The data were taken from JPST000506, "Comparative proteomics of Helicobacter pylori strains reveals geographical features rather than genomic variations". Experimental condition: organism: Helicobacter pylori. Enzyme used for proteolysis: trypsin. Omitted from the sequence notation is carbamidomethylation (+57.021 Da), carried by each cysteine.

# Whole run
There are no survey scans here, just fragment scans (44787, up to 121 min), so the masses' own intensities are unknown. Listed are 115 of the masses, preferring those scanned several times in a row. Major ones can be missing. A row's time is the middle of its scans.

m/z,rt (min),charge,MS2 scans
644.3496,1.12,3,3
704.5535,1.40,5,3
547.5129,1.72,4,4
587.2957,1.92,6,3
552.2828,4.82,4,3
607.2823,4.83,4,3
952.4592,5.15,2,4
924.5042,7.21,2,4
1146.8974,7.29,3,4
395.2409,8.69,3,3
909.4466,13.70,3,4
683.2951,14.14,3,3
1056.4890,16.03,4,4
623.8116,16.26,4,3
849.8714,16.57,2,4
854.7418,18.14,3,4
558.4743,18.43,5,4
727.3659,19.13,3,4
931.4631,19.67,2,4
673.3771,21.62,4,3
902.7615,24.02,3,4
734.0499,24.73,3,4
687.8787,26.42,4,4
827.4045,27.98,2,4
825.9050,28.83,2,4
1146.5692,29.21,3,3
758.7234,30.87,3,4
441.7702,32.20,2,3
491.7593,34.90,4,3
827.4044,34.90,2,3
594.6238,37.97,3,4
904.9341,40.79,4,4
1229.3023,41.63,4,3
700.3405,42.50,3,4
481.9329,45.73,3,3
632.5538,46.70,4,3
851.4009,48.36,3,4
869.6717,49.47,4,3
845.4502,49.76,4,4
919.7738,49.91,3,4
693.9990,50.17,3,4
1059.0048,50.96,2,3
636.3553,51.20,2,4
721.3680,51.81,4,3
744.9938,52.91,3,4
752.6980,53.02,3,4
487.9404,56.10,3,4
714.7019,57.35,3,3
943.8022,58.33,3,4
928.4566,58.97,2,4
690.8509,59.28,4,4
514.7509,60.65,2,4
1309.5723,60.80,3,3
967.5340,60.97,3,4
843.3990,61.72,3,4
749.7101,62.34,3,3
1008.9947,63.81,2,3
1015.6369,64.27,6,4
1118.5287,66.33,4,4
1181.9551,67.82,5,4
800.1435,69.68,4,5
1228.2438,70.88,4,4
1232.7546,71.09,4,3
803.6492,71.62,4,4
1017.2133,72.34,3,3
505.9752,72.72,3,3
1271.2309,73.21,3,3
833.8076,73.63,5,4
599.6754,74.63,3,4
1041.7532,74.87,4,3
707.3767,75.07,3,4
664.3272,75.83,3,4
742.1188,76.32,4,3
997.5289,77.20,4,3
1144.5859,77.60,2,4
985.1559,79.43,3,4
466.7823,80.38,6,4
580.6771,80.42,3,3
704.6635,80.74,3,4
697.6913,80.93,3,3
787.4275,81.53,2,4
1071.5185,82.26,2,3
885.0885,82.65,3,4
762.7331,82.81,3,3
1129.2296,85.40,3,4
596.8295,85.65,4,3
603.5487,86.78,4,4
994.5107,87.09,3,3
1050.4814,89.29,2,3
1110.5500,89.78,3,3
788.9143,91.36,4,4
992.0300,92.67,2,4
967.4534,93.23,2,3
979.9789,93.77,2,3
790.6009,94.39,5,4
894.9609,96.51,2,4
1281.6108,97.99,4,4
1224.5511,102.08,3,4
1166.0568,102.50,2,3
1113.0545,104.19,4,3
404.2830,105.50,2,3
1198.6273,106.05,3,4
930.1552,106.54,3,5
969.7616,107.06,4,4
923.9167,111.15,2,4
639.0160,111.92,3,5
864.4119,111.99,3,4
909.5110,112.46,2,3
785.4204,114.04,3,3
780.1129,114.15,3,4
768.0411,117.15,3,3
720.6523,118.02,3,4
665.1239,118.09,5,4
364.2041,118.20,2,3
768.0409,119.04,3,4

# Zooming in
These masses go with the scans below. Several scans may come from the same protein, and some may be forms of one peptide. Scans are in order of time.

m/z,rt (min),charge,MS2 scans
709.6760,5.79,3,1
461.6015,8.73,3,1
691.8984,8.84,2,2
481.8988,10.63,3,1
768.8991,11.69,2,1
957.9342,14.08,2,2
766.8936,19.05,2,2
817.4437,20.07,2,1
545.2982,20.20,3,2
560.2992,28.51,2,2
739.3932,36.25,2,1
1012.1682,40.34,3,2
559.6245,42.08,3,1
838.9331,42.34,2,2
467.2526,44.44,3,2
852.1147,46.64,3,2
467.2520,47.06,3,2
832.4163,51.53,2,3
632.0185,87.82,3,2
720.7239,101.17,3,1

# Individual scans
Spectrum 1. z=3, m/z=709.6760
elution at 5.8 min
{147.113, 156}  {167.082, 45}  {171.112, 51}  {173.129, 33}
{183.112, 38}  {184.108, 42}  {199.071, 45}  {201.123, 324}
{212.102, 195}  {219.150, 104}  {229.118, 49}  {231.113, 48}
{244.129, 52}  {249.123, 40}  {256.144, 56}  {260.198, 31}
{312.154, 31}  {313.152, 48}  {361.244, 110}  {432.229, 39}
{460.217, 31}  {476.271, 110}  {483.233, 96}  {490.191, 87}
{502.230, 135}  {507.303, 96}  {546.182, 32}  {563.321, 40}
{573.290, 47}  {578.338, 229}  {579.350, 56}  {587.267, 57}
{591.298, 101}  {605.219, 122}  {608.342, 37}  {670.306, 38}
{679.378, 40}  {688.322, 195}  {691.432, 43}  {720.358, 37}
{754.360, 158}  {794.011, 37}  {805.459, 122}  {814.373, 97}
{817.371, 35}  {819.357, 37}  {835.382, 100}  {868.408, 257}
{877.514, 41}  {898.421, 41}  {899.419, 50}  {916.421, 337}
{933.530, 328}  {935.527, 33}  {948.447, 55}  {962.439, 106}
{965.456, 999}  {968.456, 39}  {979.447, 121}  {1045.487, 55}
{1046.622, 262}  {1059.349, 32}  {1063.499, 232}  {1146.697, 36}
Candidate: DIDKDTIDFVPNYDDTLK (secure, 99%)
Assignments:
m/z 147.113: y(1)
m/z 260.198: y(2)
m/z 361.244: y(3)
m/z 476.271: y(4)
m/z 591.298: y(5)
m/z 754.360: y(6)
m/z 868.408: y(7)
m/z 965.456: y(8)
m/z 483.233: y(8)++
m/z 720.358: y(12)++
m/z 229.118: b(2)
m/z 587.267: b(5)
m/z 916.421: b(8)
m/z 1063.499: b(9)
m/z 573.290: y(5)-H2O
m/z 670.306: b(6)-H2O
m/z 898.421: b(8)-H2O
m/z 1045.487: b(9)-H2O
m/z 817.371: b(14)-H2O++
m/z 201.123: a(2)
m/z 184.108: int. PN-CO
m/z 212.102: int. PN
m/z 244.129: int. DK
m/z 490.191: int. PNYD
m/z 605.219: int. PNYDD
Probably co-isolated: EFKDPTNFVLGANIAGFRK (3+, m/z 708.71): y(4) 507.303, y(5) 578.338, y(6) 691.432, y(7) 805.459, y(9) 933.530, b(8) 979.447, y(10) 1046.622

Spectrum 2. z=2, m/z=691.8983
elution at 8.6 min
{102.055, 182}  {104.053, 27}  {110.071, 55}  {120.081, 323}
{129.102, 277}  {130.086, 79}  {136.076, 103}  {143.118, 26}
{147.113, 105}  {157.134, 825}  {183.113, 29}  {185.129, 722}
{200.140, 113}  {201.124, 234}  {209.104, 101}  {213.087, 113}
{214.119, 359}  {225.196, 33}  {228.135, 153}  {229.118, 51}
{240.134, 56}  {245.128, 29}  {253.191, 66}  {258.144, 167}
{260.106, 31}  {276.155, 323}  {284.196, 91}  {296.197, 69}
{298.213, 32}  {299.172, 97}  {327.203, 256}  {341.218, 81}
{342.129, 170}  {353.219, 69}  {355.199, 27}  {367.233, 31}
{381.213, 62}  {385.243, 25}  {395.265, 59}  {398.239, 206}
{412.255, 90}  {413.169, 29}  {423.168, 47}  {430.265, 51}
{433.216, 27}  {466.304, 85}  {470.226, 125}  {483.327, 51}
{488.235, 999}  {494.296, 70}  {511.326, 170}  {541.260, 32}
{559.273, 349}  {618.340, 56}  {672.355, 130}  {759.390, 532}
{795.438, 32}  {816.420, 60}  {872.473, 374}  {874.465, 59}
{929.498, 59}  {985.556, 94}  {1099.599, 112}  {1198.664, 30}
Candidate: AIVNLISLAPDEK (secure, 99%)
Assignments:
m/z 147.113: y(1)
m/z 276.155: y(2)
m/z 488.235: y(4)
m/z 559.273: y(5)
m/z 672.355: y(6)
m/z 759.390: y(7)
m/z 872.473: y(8)
m/z 985.556: y(9)
m/z 1099.599: y(10)
m/z 1198.664: y(11)
m/z 185.129: b(2)
m/z 284.196: b(3)
m/z 398.239: b(4)
m/z 511.326: b(5)
m/z 129.102: y(1)-H2O
m/z 130.086: y(1)-NH3
m/z 258.144: y(2)-H2O
m/z 470.226: y(4)-H2O
m/z 541.260: y(5)-H2O
m/z 381.213: b(4)-NH3
m/z 494.296: b(5)-NH3
m/z 157.134: a(2)
m/z 483.327: a(5)
m/z 183.113: int. IS-H2O
m/z 200.140: int. NL-CO
m/z 201.124: int. IS
m/z 213.087: int. PD
m/z 214.119: int. VN
m/z 228.135: int. NL
m/z 327.203: int. IVN
m/z 341.218: int. NLI
m/z 342.129: int. PDE
m/z 385.243: int. ISLA
m/z 413.169: int. APDE
m/z 102.055: Imm-E

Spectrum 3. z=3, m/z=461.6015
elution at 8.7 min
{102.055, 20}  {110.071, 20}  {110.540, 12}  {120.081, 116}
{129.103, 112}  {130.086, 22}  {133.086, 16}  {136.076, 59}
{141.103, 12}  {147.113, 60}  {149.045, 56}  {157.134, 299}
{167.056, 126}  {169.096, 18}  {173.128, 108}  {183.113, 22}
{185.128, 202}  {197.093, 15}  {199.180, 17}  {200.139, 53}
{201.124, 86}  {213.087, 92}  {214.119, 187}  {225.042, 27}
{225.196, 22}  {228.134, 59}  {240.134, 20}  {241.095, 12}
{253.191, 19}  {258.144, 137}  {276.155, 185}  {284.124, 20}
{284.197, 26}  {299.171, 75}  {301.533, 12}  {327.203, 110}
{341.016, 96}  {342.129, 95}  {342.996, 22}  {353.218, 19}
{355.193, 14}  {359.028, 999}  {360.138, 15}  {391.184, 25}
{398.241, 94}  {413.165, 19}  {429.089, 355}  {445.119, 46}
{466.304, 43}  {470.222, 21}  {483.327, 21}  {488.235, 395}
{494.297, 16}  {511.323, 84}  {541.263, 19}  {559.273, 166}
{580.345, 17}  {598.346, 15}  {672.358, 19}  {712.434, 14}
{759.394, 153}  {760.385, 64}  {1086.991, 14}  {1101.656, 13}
The same neutral mass as scan 2, at another charge and at about the same time. The peaks in common include scan 2's b(4), b(5), y(1), y(2), y(4), y(5), y(6) and y(7).
Candidate: AIVNLISLAPDEK (secure, 99%)
Assignments:
m/z 147.113: y(1)
m/z 276.155: y(2)
m/z 391.184: y(3)
m/z 488.235: y(4)
m/z 559.273: y(5)
m/z 672.358: y(6)
m/z 759.394: y(7)
m/z 185.128: b(2)
m/z 284.197: b(3)
m/z 398.241: b(4)
m/z 511.323: b(5)
m/z 129.103: y(1)-H2O
m/z 130.086: y(1)-NH3
m/z 258.144: y(2)-H2O
m/z 470.222: y(4)-H2O
m/z 541.263: y(5)-H2O
m/z 494.297: b(5)-NH3
m/z 157.134: a(2)
m/z 483.327: a(5)
m/z 284.124: int. APD
m/z 327.203: int. IVN
m/z 342.129: int. PDE
m/z 413.165: int. APDE
m/z 102.055: Imm-E
m/z 760.385: y(7) isotope

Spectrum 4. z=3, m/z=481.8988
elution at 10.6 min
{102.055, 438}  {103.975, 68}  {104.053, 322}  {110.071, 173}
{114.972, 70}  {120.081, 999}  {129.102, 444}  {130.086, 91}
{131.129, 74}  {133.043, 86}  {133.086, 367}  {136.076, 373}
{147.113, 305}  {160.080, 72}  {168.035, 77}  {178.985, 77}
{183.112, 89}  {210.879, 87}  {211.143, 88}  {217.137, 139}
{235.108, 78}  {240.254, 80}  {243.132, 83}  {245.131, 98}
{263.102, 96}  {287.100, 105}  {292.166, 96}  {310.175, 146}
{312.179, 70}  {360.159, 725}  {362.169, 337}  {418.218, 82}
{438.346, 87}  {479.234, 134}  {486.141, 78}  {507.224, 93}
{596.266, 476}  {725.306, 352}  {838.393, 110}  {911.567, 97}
Candidate: MLDFVLEGDNYK (secure, 99%)
Assignments:
m/z 147.113: y(1)
m/z 310.175: y(2)
m/z 596.266: y(5)
m/z 725.306: y(6)
m/z 838.393: y(7)
m/z 245.131: b(2)
m/z 360.159: b(3)
m/z 507.224: b(4)
m/z 129.102: y(1)-H2O
m/z 130.086: y(1)-NH3
m/z 292.166: y(2)-H2O
m/z 217.137: a(2)
m/z 479.234: a(4)
m/z 235.108: int. DF-CO
m/z 243.132: int. LE
m/z 263.102: int. DF
m/z 287.100: int. GDN
m/z 362.169: int. DFV
m/z 102.055: Imm-E
m/z 104.053: Imm-M
m/z 120.081: Imm-F
m/z 136.076: Imm-Y

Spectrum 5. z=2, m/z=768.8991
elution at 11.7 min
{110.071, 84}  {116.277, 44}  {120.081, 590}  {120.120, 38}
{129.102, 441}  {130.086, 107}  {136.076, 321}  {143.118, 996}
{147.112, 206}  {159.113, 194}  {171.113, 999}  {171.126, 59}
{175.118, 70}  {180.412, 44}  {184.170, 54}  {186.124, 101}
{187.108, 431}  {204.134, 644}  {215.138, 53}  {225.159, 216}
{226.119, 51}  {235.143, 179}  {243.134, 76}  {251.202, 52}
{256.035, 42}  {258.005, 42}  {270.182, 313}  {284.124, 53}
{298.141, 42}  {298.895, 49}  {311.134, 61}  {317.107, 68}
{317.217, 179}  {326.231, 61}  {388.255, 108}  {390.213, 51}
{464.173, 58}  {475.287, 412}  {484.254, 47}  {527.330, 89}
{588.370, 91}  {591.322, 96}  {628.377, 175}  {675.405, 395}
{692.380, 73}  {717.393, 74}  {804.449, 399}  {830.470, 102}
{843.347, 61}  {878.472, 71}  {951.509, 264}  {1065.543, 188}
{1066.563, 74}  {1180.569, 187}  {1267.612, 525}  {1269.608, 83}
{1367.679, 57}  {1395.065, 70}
Candidate: GLVSDNFESLSALGK (secure, 99%)
Assignments:
m/z 147.112: y(1)
m/z 204.134: y(2)
m/z 317.217: y(3)
m/z 388.255: y(4)
m/z 475.287: y(5)
m/z 588.370: y(6)
m/z 675.405: y(7)
m/z 804.449: y(8)
m/z 951.509: y(9)
m/z 1065.543: y(10)
m/z 1180.569: y(11)
m/z 1267.612: y(12)
m/z 171.113: b(2)
m/z 270.182: b(3)
m/z 129.102: y(1)-H2O
m/z 130.086: y(1)-NH3
m/z 186.124: y(2)-H2O
m/z 187.108: y(2)-NH3
m/z 143.118: a(2)
m/z 317.107: int. SDN
m/z 464.173: int. SDNF
m/z 120.081: Imm-F
m/z 1066.563: y(10) isotope

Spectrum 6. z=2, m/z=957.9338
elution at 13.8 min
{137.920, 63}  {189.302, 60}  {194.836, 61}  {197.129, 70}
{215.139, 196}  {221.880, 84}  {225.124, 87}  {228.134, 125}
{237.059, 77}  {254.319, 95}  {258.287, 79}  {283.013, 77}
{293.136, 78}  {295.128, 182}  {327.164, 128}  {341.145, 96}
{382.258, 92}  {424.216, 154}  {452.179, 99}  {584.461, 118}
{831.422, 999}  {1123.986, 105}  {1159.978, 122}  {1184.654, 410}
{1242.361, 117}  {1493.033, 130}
Candidate: EEEPENLENPPTQLFE (uncertain, 60%)
Assignments:
m/z 295.128: y(2)
m/z 831.422: y(7)
m/z 327.164: int. PTQ
m/z 341.145: int. PEN
m/z 424.216: int. PPTQ

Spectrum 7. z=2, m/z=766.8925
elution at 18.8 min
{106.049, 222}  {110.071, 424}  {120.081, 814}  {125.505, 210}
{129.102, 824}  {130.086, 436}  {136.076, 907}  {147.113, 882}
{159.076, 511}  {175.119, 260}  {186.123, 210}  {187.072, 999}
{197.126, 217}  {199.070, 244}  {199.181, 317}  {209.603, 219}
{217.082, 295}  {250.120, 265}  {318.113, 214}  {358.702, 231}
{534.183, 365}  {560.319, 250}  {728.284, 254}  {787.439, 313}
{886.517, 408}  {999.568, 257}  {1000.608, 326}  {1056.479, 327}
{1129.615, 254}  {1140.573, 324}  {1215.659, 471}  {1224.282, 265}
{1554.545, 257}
Candidate: DAMSEIVLNHLYK (secure, 99%)
Assignments:
m/z 147.113: y(1)
m/z 560.319: y(4)
m/z 787.439: y(6)
m/z 886.517: y(7)
m/z 1215.659: y(10)
m/z 187.072: b(2)
m/z 318.113: b(3)
m/z 534.183: b(5)
m/z 129.102: y(1)-H2O
m/z 130.086: y(1)-NH3
m/z 159.076: a(2)
m/z 199.070: int. SE-H2O
m/z 217.082: int. SE
m/z 110.071: Imm-H
m/z 136.076: Imm-Y

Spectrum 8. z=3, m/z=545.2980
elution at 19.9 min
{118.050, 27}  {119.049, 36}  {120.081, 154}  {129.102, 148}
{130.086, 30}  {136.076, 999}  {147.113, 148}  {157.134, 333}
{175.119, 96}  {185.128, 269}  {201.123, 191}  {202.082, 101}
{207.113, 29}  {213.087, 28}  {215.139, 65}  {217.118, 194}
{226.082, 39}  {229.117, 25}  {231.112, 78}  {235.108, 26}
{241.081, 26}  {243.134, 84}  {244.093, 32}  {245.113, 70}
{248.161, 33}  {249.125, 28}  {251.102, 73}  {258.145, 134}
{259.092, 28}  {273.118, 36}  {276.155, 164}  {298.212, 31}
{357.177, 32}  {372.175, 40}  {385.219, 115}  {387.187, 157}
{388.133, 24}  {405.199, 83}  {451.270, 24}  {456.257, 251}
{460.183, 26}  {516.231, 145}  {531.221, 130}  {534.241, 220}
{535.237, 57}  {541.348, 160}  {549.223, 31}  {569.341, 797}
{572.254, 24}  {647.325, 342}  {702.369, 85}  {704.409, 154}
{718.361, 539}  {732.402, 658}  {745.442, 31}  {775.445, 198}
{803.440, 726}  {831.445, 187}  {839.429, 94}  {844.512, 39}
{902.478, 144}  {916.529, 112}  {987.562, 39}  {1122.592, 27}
Candidate: RLDALYALALEEEK (secure, 99%)
Assignments:
m/z 147.113: y(1)
m/z 276.155: y(2)
m/z 405.199: y(3)
m/z 534.241: y(4)
m/z 647.325: y(5)
m/z 718.361: y(6)
m/z 831.445: y(7)
m/z 902.478: y(8)
m/z 385.219: b(3)
m/z 456.257: b(4)
m/z 569.341: b(5)
m/z 732.402: b(6)
m/z 803.440: b(7)
m/z 916.529: b(8)
m/z 987.562: b(9)
m/z 129.102: y(1)-H2O
m/z 130.086: y(1)-NH3
m/z 258.145: y(2)-H2O
m/z 387.187: y(3)-H2O
m/z 516.231: y(4)-H2O
m/z 541.348: a(5)
m/z 704.409: a(6)
m/z 775.445: a(7)
m/z 157.134: int. AL-CO
m/z 185.128: int. AL
m/z 201.123: int. LD-CO
m/z 207.113: int. YA-CO
m/z 215.139: int. LE-CO
m/z 229.117: int. LD
m/z 235.108: int. YA
m/z 241.081: int. EE-H2O
m/z 243.134: int. LE
m/z 259.092: int. EE
m/z 298.212: int. LAL
m/z 372.175: int. LEE
m/z 388.133: int. EEE
m/z 136.076: Imm-Y
m/z 535.237: y(4) isotope

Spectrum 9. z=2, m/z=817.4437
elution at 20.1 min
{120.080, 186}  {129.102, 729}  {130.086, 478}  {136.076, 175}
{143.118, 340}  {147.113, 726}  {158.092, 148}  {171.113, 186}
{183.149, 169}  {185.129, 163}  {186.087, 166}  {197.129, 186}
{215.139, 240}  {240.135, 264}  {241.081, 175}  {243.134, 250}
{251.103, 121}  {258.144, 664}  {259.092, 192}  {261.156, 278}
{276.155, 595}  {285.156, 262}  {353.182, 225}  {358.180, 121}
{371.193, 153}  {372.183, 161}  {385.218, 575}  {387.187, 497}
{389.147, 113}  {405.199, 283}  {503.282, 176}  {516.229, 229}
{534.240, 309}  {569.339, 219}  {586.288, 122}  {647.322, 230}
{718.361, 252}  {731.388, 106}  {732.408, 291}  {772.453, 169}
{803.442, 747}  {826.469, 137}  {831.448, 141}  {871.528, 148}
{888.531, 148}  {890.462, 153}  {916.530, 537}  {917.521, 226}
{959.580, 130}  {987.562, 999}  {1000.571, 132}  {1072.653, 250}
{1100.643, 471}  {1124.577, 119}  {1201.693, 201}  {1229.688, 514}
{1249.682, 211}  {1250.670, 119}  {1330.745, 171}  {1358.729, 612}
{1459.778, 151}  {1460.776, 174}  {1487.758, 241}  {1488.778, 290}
The same neutral mass as scan 8, at another charge and at about the same time. The peaks in common include that scan's b(9), y(1), y(2), y(3), y(4), y(5), y(6) and y(7).
Candidate: RLDALYALALEEEK (secure, 99%)
Assignments:
m/z 147.113: y(1)
m/z 276.155: y(2)
m/z 405.199: y(3)
m/z 534.240: y(4)
m/z 647.322: y(5)
m/z 718.361: y(6)
m/z 831.448: y(7)
m/z 1249.682: y(11)
m/z 385.218: b(3)
m/z 569.339: b(5)
m/z 732.408: b(6)
m/z 803.442: b(7)
m/z 916.530: b(8)
m/z 987.562: b(9)
m/z 1100.643: b(10)
m/z 1229.688: b(11)
m/z 1358.729: b(12)
m/z 1487.758: b(13)
m/z 129.102: y(1)-H2O
m/z 130.086: y(1)-NH3
m/z 258.144: y(2)-H2O
m/z 387.187: y(3)-H2O
m/z 516.229: y(4)-H2O
m/z 1459.778: y(13)-H2O
m/z 888.531: a(8)
m/z 959.580: a(9)
m/z 1072.653: a(10)
m/z 1201.693: a(11)
m/z 1330.745: a(12)
m/z 185.129: int. AL
m/z 215.139: int. LE-CO
m/z 241.081: int. EE-H2O
m/z 243.134: int. LE
m/z 259.092: int. EE
m/z 136.076: Imm-Y
m/z 917.521: b(8) isotope
m/z 1250.670: y(11) isotope
m/z 1460.776: y(13)-H2O isotope
m/z 1488.778: b(13) isotope

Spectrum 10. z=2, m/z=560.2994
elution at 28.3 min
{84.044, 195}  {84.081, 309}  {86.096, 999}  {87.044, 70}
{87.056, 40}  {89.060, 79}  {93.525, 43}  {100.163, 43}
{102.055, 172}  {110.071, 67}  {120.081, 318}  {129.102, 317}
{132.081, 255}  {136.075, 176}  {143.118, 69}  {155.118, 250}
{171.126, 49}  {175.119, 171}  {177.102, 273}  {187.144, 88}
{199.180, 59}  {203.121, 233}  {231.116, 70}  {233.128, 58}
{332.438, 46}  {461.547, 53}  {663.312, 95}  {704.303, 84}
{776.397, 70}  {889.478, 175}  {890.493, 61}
Candidate: VMLIELMDR (secure, 99%)
Assignments:
m/z 175.119: y(1)
m/z 663.312: y(5)
m/z 776.397: y(6)
m/z 889.478: y(7)
m/z 231.116: b(2)
m/z 203.121: a(2)
m/z 84.044: Imm-E-H2O
m/z 86.096: Imm-L/I
m/z 102.055: Imm-E
m/z 890.493: y(7) isotope

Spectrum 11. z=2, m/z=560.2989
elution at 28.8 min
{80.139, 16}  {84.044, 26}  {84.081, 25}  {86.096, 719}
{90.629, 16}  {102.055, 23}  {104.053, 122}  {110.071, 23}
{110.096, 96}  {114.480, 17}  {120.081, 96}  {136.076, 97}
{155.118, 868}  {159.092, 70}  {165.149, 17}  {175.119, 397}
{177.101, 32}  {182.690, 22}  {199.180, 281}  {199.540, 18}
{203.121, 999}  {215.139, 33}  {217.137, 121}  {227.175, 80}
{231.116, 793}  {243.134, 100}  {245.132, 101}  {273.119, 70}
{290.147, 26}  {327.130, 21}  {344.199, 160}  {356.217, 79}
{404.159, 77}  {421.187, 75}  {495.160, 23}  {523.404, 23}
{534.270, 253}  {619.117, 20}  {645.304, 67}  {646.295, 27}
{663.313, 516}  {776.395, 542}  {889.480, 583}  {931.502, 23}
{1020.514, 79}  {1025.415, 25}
Same precursor as scan 10. Recurring here: scan 10's b(2), y(1), y(5), y(6) and y(7).
Candidate: VMLIELMDR (secure, 99%)
Assignments:
m/z 175.119: y(1)
m/z 290.147: y(2)
m/z 421.187: y(3)
m/z 534.270: y(4)
m/z 663.313: y(5)
m/z 776.395: y(6)
m/z 889.480: y(7)
m/z 1020.514: y(8)
m/z 231.116: b(2)
m/z 344.199: b(3)
m/z 273.119: y(2)-NH3
m/z 404.159: y(3)-NH3
m/z 645.304: y(5)-H2O
m/z 203.121: a(2)
m/z 199.180: int. LI-CO
m/z 215.139: int. IE-CO
m/z 217.137: int. ML-CO
m/z 227.175: int. LI
m/z 243.134: int. IE
m/z 245.132: int. ML
m/z 356.217: int. LIE
m/z 84.044: Imm-E-H2O
m/z 86.096: Imm-L/I
m/z 102.055: Imm-E
m/z 104.053: Imm-M

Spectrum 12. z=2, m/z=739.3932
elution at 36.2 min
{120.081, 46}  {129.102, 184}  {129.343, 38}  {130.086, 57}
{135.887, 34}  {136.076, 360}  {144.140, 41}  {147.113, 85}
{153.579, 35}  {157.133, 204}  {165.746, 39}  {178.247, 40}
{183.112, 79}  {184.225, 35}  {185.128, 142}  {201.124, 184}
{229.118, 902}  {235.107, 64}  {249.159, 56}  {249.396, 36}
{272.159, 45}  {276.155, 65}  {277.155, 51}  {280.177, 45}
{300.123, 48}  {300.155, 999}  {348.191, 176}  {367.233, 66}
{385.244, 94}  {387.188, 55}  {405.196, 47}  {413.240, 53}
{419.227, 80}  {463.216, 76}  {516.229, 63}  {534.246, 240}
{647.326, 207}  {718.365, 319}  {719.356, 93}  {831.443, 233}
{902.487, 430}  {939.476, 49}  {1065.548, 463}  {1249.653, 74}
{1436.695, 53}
Against scan 8, the neutral mass is about 156.10 Da lighter. The peaks in common include that scan's y(1), y(2), y(3), y(4), y(6) and y(8). Moved by the same mass: scan 8's b(3) to 229.118 (b(2) here), b(4) to 300.155 (b(3) here), b(5) to 413.240 (b(4) here), b(7) to 647.326 (b(6) here), b(9) to 831.443 (b(8) here).
Candidate: LDALYALALEEEK (secure, 99%)
Assignments:
m/z 147.113: y(1)
m/z 276.155: y(2)
m/z 405.196: y(3)
m/z 534.246: y(4)
m/z 718.365: y(6)
m/z 902.487: y(8)
m/z 1065.548: y(9)
m/z 1249.653: y(11)
m/z 229.118: b(2)
m/z 300.155: b(3)
m/z 413.240: b(4)
m/z 647.326: b(6)
m/z 831.443: b(8)
m/z 129.102: y(1)-H2O
m/z 130.086: y(1)-NH3
m/z 387.188: y(3)-H2O
m/z 516.229: y(4)-H2O
m/z 201.124: a(2)
m/z 272.159: a(3)
m/z 385.244: a(4)
m/z 157.133: int. AL-CO
m/z 185.128: int. AL
m/z 235.107: int. YA
m/z 249.159: int. LY-CO
m/z 277.155: int. LY
m/z 348.191: int. ALY
m/z 419.227: int. ALYA
m/z 463.216: int. DALY
m/z 136.076: Imm-Y
m/z 719.356: y(6) isotope

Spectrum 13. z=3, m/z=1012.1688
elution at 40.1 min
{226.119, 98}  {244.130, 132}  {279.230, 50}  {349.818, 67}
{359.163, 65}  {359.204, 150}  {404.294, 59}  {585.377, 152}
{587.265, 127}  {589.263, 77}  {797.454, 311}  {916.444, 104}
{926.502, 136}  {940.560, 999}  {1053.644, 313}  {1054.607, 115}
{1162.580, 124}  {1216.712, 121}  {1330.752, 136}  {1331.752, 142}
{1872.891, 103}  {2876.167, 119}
Candidate: DIDKDTIDFVPNYDDTLKEPDILPSR (probable, 90%)
Assignments:
m/z 359.204: y(3)
m/z 585.377: y(5)
m/z 797.454: y(7)
m/z 926.502: y(8)
m/z 1054.607: y(9)
m/z 1872.891: y(16)
m/z 587.265: b(5)
m/z 916.444: b(8)
m/z 1162.580: b(10)
m/z 359.163: int. DKD

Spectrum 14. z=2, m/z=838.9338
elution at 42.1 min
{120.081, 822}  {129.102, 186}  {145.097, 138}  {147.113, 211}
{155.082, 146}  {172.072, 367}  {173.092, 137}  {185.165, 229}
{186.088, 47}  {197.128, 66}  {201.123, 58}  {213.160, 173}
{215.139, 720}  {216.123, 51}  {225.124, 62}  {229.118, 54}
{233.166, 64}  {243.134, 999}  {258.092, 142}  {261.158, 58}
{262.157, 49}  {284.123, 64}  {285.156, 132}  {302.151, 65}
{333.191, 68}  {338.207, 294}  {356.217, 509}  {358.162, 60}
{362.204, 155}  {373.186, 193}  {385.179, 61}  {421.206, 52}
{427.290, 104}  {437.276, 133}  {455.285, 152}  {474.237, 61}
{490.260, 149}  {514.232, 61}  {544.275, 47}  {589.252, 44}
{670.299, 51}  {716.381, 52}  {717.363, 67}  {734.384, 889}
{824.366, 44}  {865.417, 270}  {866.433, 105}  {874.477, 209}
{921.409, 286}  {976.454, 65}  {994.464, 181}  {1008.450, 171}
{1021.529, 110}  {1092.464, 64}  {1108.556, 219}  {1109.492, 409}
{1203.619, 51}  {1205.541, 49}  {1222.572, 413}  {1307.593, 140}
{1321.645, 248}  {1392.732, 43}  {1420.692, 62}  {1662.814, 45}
Candidate: EIIVLDEMPFQTNK (secure, 99%)
Assignments:
m/z 147.113: y(1)
m/z 261.158: y(2)
m/z 362.204: y(3)
m/z 490.260: y(4)
m/z 734.384: y(6)
m/z 865.417: y(7)
m/z 994.464: y(8)
m/z 1109.492: y(9)
m/z 1222.572: y(10)
m/z 1321.645: y(11)
m/z 243.134: b(2)
m/z 356.217: b(3)
m/z 455.285: b(4)
m/z 129.102: y(1)-H2O
m/z 716.381: y(6)-H2O
m/z 717.363: y(6)-NH3
m/z 976.454: y(8)-H2O
m/z 1092.464: y(9)-NH3
m/z 1205.541: y(10)-NH3
m/z 225.124: b(2)-H2O
m/z 338.207: b(3)-H2O
m/z 437.276: b(4)-H2O
m/z 215.139: a(2)
m/z 427.290: a(4)
m/z 185.165: int. IV-CO
m/z 201.123: int. LD-CO
m/z 213.160: int. IV
m/z 229.118: int. LD
m/z 358.162: int. LDE
m/z 373.186: int. PFQ
m/z 474.237: int. PFQT
m/z 120.081: Imm-F
m/z 866.433: y(7) isotope

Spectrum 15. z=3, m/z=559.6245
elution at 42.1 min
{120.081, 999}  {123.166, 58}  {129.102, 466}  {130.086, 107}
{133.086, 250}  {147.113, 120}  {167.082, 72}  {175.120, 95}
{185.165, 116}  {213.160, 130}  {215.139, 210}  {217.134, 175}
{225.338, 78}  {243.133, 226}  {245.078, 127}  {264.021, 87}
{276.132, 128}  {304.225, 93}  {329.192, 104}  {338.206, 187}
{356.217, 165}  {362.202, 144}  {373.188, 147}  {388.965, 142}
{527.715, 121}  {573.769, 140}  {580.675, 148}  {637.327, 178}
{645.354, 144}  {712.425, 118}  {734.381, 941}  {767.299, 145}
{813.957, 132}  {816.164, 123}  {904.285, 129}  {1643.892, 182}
Same neutral mass as scan 14, at another charge and at about the same time. Shared peaks include scan 14's b(2), b(3), y(1), y(3) and y(6).
Candidate: EIIVLDEMPFQTNK (probable, 90%)
Assignments:
m/z 147.113: y(1)
m/z 362.202: y(3)
m/z 637.327: y(5)
m/z 734.381: y(6)
m/z 243.133: b(2)
m/z 356.217: b(3)
m/z 129.102: y(1)-H2O
m/z 130.086: y(1)-NH3
m/z 338.206: b(3)-H2O
m/z 215.139: a(2)
m/z 185.165: int. IV-CO
m/z 213.160: int. IV
m/z 245.078: int. DE
m/z 276.132: int. FQ
m/z 373.188: int. PFQ
m/z 120.081: Imm-F

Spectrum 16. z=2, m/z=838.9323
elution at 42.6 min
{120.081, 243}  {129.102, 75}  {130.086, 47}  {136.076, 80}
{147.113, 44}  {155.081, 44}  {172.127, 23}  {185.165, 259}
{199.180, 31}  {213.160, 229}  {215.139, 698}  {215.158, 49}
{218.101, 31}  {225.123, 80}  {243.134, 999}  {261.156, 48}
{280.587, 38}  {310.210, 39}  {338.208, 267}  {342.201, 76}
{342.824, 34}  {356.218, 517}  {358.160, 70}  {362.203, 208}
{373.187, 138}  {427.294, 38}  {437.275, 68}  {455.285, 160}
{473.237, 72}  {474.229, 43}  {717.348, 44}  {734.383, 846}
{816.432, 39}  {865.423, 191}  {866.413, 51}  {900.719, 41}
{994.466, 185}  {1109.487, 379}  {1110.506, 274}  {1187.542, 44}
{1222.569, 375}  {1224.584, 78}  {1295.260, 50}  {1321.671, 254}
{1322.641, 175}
Same neutral mass as scan 15, at another charge. The peaks in common include scan 15's b(2), b(3), y(1), y(3) and y(6).
Candidate: EIIVLDEMPFQTNK (secure, 99%)
Assignments:
m/z 147.113: y(1)
m/z 261.156: y(2)
m/z 362.203: y(3)
m/z 734.383: y(6)
m/z 865.423: y(7)
m/z 994.466: y(8)
m/z 1109.487: y(9)
m/z 1222.569: y(10)
m/z 243.134: b(2)
m/z 356.218: b(3)
m/z 455.285: b(4)
m/z 129.102: y(1)-H2O
m/z 130.086: y(1)-NH3
m/z 473.237: y(4)-NH3
m/z 225.123: b(2)-H2O
m/z 338.208: b(3)-H2O
m/z 437.275: b(4)-H2O
m/z 215.139: a(2)
m/z 427.294: a(4)
m/z 185.165: int. IV-CO
m/z 213.160: int. IV
m/z 358.160: int. LDE
m/z 373.187: int. PFQ
m/z 474.229: int. PFQT
m/z 120.081: Imm-F
m/z 866.413: y(7) isotope
m/z 1110.506: y(9) isotope

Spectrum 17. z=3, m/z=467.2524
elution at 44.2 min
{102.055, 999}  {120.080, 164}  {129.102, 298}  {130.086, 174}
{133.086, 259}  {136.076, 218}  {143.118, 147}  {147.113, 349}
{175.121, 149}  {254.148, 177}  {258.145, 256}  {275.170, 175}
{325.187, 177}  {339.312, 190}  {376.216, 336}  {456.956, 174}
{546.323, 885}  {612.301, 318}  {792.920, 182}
Candidate: NPLSEALEGLTQK (secure, 99%)
Assignments:
m/z 147.113: y(1)
m/z 275.170: y(2)
m/z 376.216: y(3)
m/z 546.323: y(5)
m/z 325.187: b(3)
m/z 612.301: b(6)
m/z 129.102: y(1)-H2O
m/z 130.086: y(1)-NH3
m/z 258.145: y(2)-NH3
m/z 102.055: Imm-E

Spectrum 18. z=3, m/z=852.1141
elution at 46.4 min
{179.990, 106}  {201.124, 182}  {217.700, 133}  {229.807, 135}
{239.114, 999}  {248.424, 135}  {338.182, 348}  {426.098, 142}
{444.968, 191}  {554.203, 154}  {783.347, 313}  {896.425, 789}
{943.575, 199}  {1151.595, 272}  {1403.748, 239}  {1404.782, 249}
Candidate: HSEPNAFLIAAPSYGIEAQNALLK (uncertain, 60%)
Assignments:
m/z 1403.748: y(13)
m/z 783.347: b(7)
m/z 896.425: b(8)
m/z 1151.595: b(11)

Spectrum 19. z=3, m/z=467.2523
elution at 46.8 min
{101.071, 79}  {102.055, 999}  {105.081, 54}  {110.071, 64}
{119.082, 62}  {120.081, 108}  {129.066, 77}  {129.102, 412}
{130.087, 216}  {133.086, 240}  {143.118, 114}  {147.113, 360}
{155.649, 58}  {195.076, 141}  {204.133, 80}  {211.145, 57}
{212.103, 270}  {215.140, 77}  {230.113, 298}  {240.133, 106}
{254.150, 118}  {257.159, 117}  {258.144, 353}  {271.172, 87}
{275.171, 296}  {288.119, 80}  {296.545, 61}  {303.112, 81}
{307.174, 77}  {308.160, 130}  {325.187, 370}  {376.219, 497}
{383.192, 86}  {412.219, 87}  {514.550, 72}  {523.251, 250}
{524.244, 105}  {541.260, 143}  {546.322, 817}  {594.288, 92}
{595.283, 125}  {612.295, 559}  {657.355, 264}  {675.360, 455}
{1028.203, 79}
Same precursor as scan 17, but 3 min later. Recurring here: scan 17's b(3), b(6), y(1), y(2), y(3) and y(5).
Candidate: NPLSEALEGLTQK (secure, 98%)
Assignments:
m/z 147.113: y(1)
m/z 275.171: y(2)
m/z 376.219: y(3)
m/z 546.322: y(5)
m/z 675.360: y(6)
m/z 212.103: b(2)
m/z 325.187: b(3)
m/z 412.219: b(4)
m/z 541.260: b(5)
m/z 612.295: b(6)
m/z 129.102: y(1)-H2O
m/z 130.087: y(1)-NH3
m/z 257.159: y(2)-H2O
m/z 258.144: y(2)-NH3
m/z 657.355: y(6)-H2O
m/z 195.076: b(2)-NH3
m/z 307.174: b(3)-H2O
m/z 308.160: b(3)-NH3
m/z 523.251: b(5)-H2O
m/z 594.288: b(6)-H2O
m/z 211.145: int. PL
m/z 215.140: int. LT
m/z 230.113: int. TQ
m/z 288.119: int. SEA
m/z 101.071: Imm-Q
m/z 102.055: Imm-E

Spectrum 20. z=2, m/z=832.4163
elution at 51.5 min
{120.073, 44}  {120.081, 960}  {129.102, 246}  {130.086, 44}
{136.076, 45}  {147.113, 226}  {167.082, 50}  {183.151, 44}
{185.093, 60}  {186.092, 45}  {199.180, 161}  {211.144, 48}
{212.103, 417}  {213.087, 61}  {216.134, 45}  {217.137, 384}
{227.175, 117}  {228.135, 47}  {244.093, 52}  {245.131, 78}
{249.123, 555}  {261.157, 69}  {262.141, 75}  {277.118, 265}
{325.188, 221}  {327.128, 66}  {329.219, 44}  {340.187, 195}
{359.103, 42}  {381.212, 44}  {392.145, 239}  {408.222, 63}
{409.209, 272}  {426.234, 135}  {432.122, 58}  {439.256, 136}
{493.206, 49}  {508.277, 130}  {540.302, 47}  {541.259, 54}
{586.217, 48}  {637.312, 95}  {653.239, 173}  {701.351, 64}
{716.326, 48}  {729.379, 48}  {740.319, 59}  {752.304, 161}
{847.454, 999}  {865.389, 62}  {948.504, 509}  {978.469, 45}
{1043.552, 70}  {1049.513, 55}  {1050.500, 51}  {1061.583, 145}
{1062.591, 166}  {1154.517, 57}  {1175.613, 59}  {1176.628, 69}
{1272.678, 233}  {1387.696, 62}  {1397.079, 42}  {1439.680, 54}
Candidate: FEDPNLTPLEVFDK (secure, 99%)
Assignments:
m/z 147.113: y(1)
m/z 262.141: y(2)
m/z 409.209: y(3)
m/z 508.277: y(4)
m/z 637.312: y(5)
m/z 847.454: y(7)
m/z 948.504: y(8)
m/z 1061.583: y(9)
m/z 1272.678: y(11)
m/z 1387.696: y(12)
m/z 277.118: b(2)
m/z 392.145: b(3)
m/z 716.326: b(6)
m/z 129.102: y(1)-H2O
m/z 130.086: y(1)-NH3
m/z 586.217: b(5)-NH3
m/z 249.123: a(2)
m/z 183.151: int. PL-CO
m/z 185.093: int. DP-CO
m/z 211.144: int. PL
m/z 212.103: int. PN
m/z 213.087: int. DP
m/z 228.135: int. NL
m/z 325.188: int. PNL
m/z 327.128: int. DPN
m/z 340.187: int. PLE
m/z 426.234: int. PNLT
m/z 439.256: int. PLEV
m/z 701.351: int. PLEVFD
m/z 120.081: Imm-F
m/z 1062.591: y(9) isotope

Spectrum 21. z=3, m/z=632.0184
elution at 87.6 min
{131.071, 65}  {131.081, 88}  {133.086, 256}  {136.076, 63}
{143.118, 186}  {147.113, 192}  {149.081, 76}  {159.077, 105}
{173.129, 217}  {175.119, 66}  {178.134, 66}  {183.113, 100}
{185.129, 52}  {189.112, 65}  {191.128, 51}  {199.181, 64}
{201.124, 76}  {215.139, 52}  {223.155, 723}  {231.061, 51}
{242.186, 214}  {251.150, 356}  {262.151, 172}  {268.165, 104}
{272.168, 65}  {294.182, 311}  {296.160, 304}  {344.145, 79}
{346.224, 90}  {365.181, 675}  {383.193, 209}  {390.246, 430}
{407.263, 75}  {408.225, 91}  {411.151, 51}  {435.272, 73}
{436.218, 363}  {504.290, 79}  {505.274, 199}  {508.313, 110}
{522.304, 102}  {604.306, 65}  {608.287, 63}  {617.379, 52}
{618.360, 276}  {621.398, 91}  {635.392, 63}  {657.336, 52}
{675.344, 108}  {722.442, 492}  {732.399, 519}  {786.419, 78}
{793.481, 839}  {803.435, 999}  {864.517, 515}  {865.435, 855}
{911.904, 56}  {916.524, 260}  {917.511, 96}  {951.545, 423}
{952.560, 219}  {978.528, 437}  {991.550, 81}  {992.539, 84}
Candidate: HILASIDDLIANLDSRK (secure, 99%)
Assignments:
m/z 147.113: y(1)
m/z 390.246: y(3)
m/z 505.274: y(4)
m/z 618.360: y(5)
m/z 732.399: y(6)
m/z 803.435: y(7)
m/z 916.524: y(8)
m/z 251.150: b(2)
m/z 435.272: b(4)
m/z 522.304: b(5)
m/z 635.392: b(6)
m/z 865.435: b(8)
m/z 978.528: b(9)
m/z 786.419: y(7)-NH3
m/z 346.224: b(3)-H2O
m/z 504.290: b(5)-H2O
m/z 617.379: b(6)-H2O
m/z 223.155: a(2)
m/z 131.081: int. AS-CO
m/z 159.077: int. AS
m/z 173.129: int. SI-CO
m/z 183.113: int. SI-H2O
m/z 185.129: int. LA
m/z 201.124: int. SI
m/z 231.061: int. DD
m/z 344.145: int. IDD

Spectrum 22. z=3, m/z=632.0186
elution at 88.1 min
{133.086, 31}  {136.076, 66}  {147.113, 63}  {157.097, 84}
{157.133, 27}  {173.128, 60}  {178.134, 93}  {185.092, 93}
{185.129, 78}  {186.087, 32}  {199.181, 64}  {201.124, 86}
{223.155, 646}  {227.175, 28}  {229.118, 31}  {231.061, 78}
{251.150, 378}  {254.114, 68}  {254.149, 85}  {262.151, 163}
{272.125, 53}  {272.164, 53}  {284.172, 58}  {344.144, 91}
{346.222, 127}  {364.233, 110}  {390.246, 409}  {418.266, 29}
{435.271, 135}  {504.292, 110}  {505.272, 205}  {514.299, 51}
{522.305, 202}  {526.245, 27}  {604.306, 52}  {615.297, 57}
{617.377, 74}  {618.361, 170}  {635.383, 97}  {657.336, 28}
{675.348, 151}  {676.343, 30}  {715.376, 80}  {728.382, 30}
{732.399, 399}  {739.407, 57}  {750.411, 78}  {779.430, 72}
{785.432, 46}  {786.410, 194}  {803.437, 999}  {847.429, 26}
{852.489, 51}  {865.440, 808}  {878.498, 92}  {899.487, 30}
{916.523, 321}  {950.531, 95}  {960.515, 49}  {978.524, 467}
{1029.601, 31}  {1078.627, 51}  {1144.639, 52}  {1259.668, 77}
Same precursor as scan 21. The peaks in common include that scan's b(9), y(1), y(3), y(4), y(5), y(6), y(7) and y(8).
Candidate: HILASIDDLIANLDSRK (secure, 99%)
Assignments:
m/z 147.113: y(1)
m/z 390.246: y(3)
m/z 505.272: y(4)
m/z 618.361: y(5)
m/z 732.399: y(6)
m/z 803.437: y(7)
m/z 916.523: y(8)
m/z 1029.601: y(9)
m/z 1144.639: y(10)
m/z 1259.668: y(11)
m/z 251.150: b(2)
m/z 364.233: b(3)
m/z 435.271: b(4)
m/z 522.305: b(5)
m/z 635.383: b(6)
m/z 750.411: b(7)
m/z 865.440: b(8)
m/z 978.524: b(9)
m/z 715.376: y(6)-NH3
m/z 785.432: y(7)-H2O
m/z 786.410: y(7)-NH3
m/z 899.487: y(8)-NH3
m/z 346.222: b(3)-H2O
m/z 504.292: b(5)-H2O
m/z 617.377: b(6)-H2O
m/z 847.429: b(8)-H2O
m/z 960.515: b(9)-H2O
m/z 223.155: a(2)
m/z 950.531: a(9)
m/z 157.133: int. LA-CO
m/z 173.128: int. SI-CO
m/z 185.129: int. LA
m/z 186.087: int. AN
m/z 199.181: int. IL-CO
m/z 201.124: int. SI
m/z 227.175: int. IL
m/z 229.118: int. ID
m/z 231.061: int. DD
m/z 254.149: int. LAS-H2O
m/z 272.164: int. LAS
m/z 344.144: int. IDD

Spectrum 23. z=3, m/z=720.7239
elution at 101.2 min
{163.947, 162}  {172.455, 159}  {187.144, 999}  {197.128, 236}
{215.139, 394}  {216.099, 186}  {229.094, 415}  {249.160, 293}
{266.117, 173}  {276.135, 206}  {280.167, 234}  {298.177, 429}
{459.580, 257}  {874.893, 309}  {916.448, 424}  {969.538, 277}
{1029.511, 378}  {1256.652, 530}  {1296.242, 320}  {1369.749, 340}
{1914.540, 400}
Candidate: ITTIFSQINILDFEYSKK (probable, 90%)
Assignments:
m/z 916.448: y(7)
m/z 1029.511: y(8)
m/z 1256.652: y(10)
m/z 1369.749: y(11)
m/z 215.139: b(2)
m/z 197.128: b(2)-H2O
m/z 298.177: b(3)-H2O
m/z 187.144: a(2)
m/z 216.099: int. SQ

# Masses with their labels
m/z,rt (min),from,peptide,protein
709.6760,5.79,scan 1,DIDKDTIDFVPNYDDTLK,gyrA
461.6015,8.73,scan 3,AIVNLISLAPDEK,gyrA
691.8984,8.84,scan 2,AIVNLISLAPDEK,gyrA
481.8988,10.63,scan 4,MLDFVLEGDNYK,L-glutamate gamma-semialdehyde dehydrogenase (A0A7K1NZN3)
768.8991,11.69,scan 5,GLVSDNFESLSALGK,Microcin C ABC transporter permease YejB (A0AAE7DV09)
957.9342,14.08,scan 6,EEEPENLENPPTQLFE (uncertain),"gyrA, if the peptide is right"
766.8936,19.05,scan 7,DAMSEIVLNHLYK,gyrA
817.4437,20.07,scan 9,RLDALYALALEEEK,L-glutamate gamma-semialdehyde dehydrogenase (A0A7K1NZN3)
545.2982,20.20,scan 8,RLDALYALALEEEK,L-glutamate gamma-semialdehyde dehydrogenase (A0A7K1NZN3)
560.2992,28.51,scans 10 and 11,VMLIELMDR,L-glutamate gamma-semialdehyde dehydrogenase (A0A7K1NZN3)
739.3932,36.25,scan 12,LDALYALALEEEK,L-glutamate gamma-semialdehyde dehydrogenase (A0A7K1NZN3)
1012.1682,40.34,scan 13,DIDKDTIDFVPNYDDTLKEPDILPSR,gyrA
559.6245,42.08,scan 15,EIIVLDEMPFQTNK,gyrA
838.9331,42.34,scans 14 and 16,EIIVLDEMPFQTNK,gyrA
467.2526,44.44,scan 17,NPLSEALEGLTQK,L-glutamate gamma-semialdehyde dehydrogenase (A0A7K1NZN3)
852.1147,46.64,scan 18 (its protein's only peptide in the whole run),HSEPNAFLIAAPSYGIEAQNALLK (uncertain),"PRK08485 family protein (A0ABD7CD67), if the peptide is right (rests on one peptide)"
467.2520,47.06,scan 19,NPLSEALEGLTQK,L-glutamate gamma-semialdehyde dehydrogenase (A0A7K1NZN3)
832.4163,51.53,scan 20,FEDPNLTPLEVFDK,L-glutamate gamma-semialdehyde dehydrogenase (A0A7K1NZN3)
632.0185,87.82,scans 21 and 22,HILASIDDLIANLDSRK,MCE family protein (A0A7K1P076)
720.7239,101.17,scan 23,ITTIFSQINILDFEYSKK,L-glutamate gamma-semialdehyde dehydrogenase (A0A7K1NZN3)

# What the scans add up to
- Scans 1, 2, 3, 7, 13, 14, 15 and 16: 5 peptides of DNA gyrase subunit A (gyrA, A0AAE7PJA6). These scans cover residues 141-166, 259-272, 312-324 and 586-598 of its 826 residues. Scan 6 may belong here too.
- Scans 4, 8, 9, 10, 11, 12, 17, 19, 20 and 23: 7 peptides of L-glutamate gamma-semialdehyde dehydrogenase (F7218_02085, A0A7K1NZN3). These scans cover residues 45-53, 178-195, 200-213, 322-333, 516-529 and 977-989 of its 1185 residues.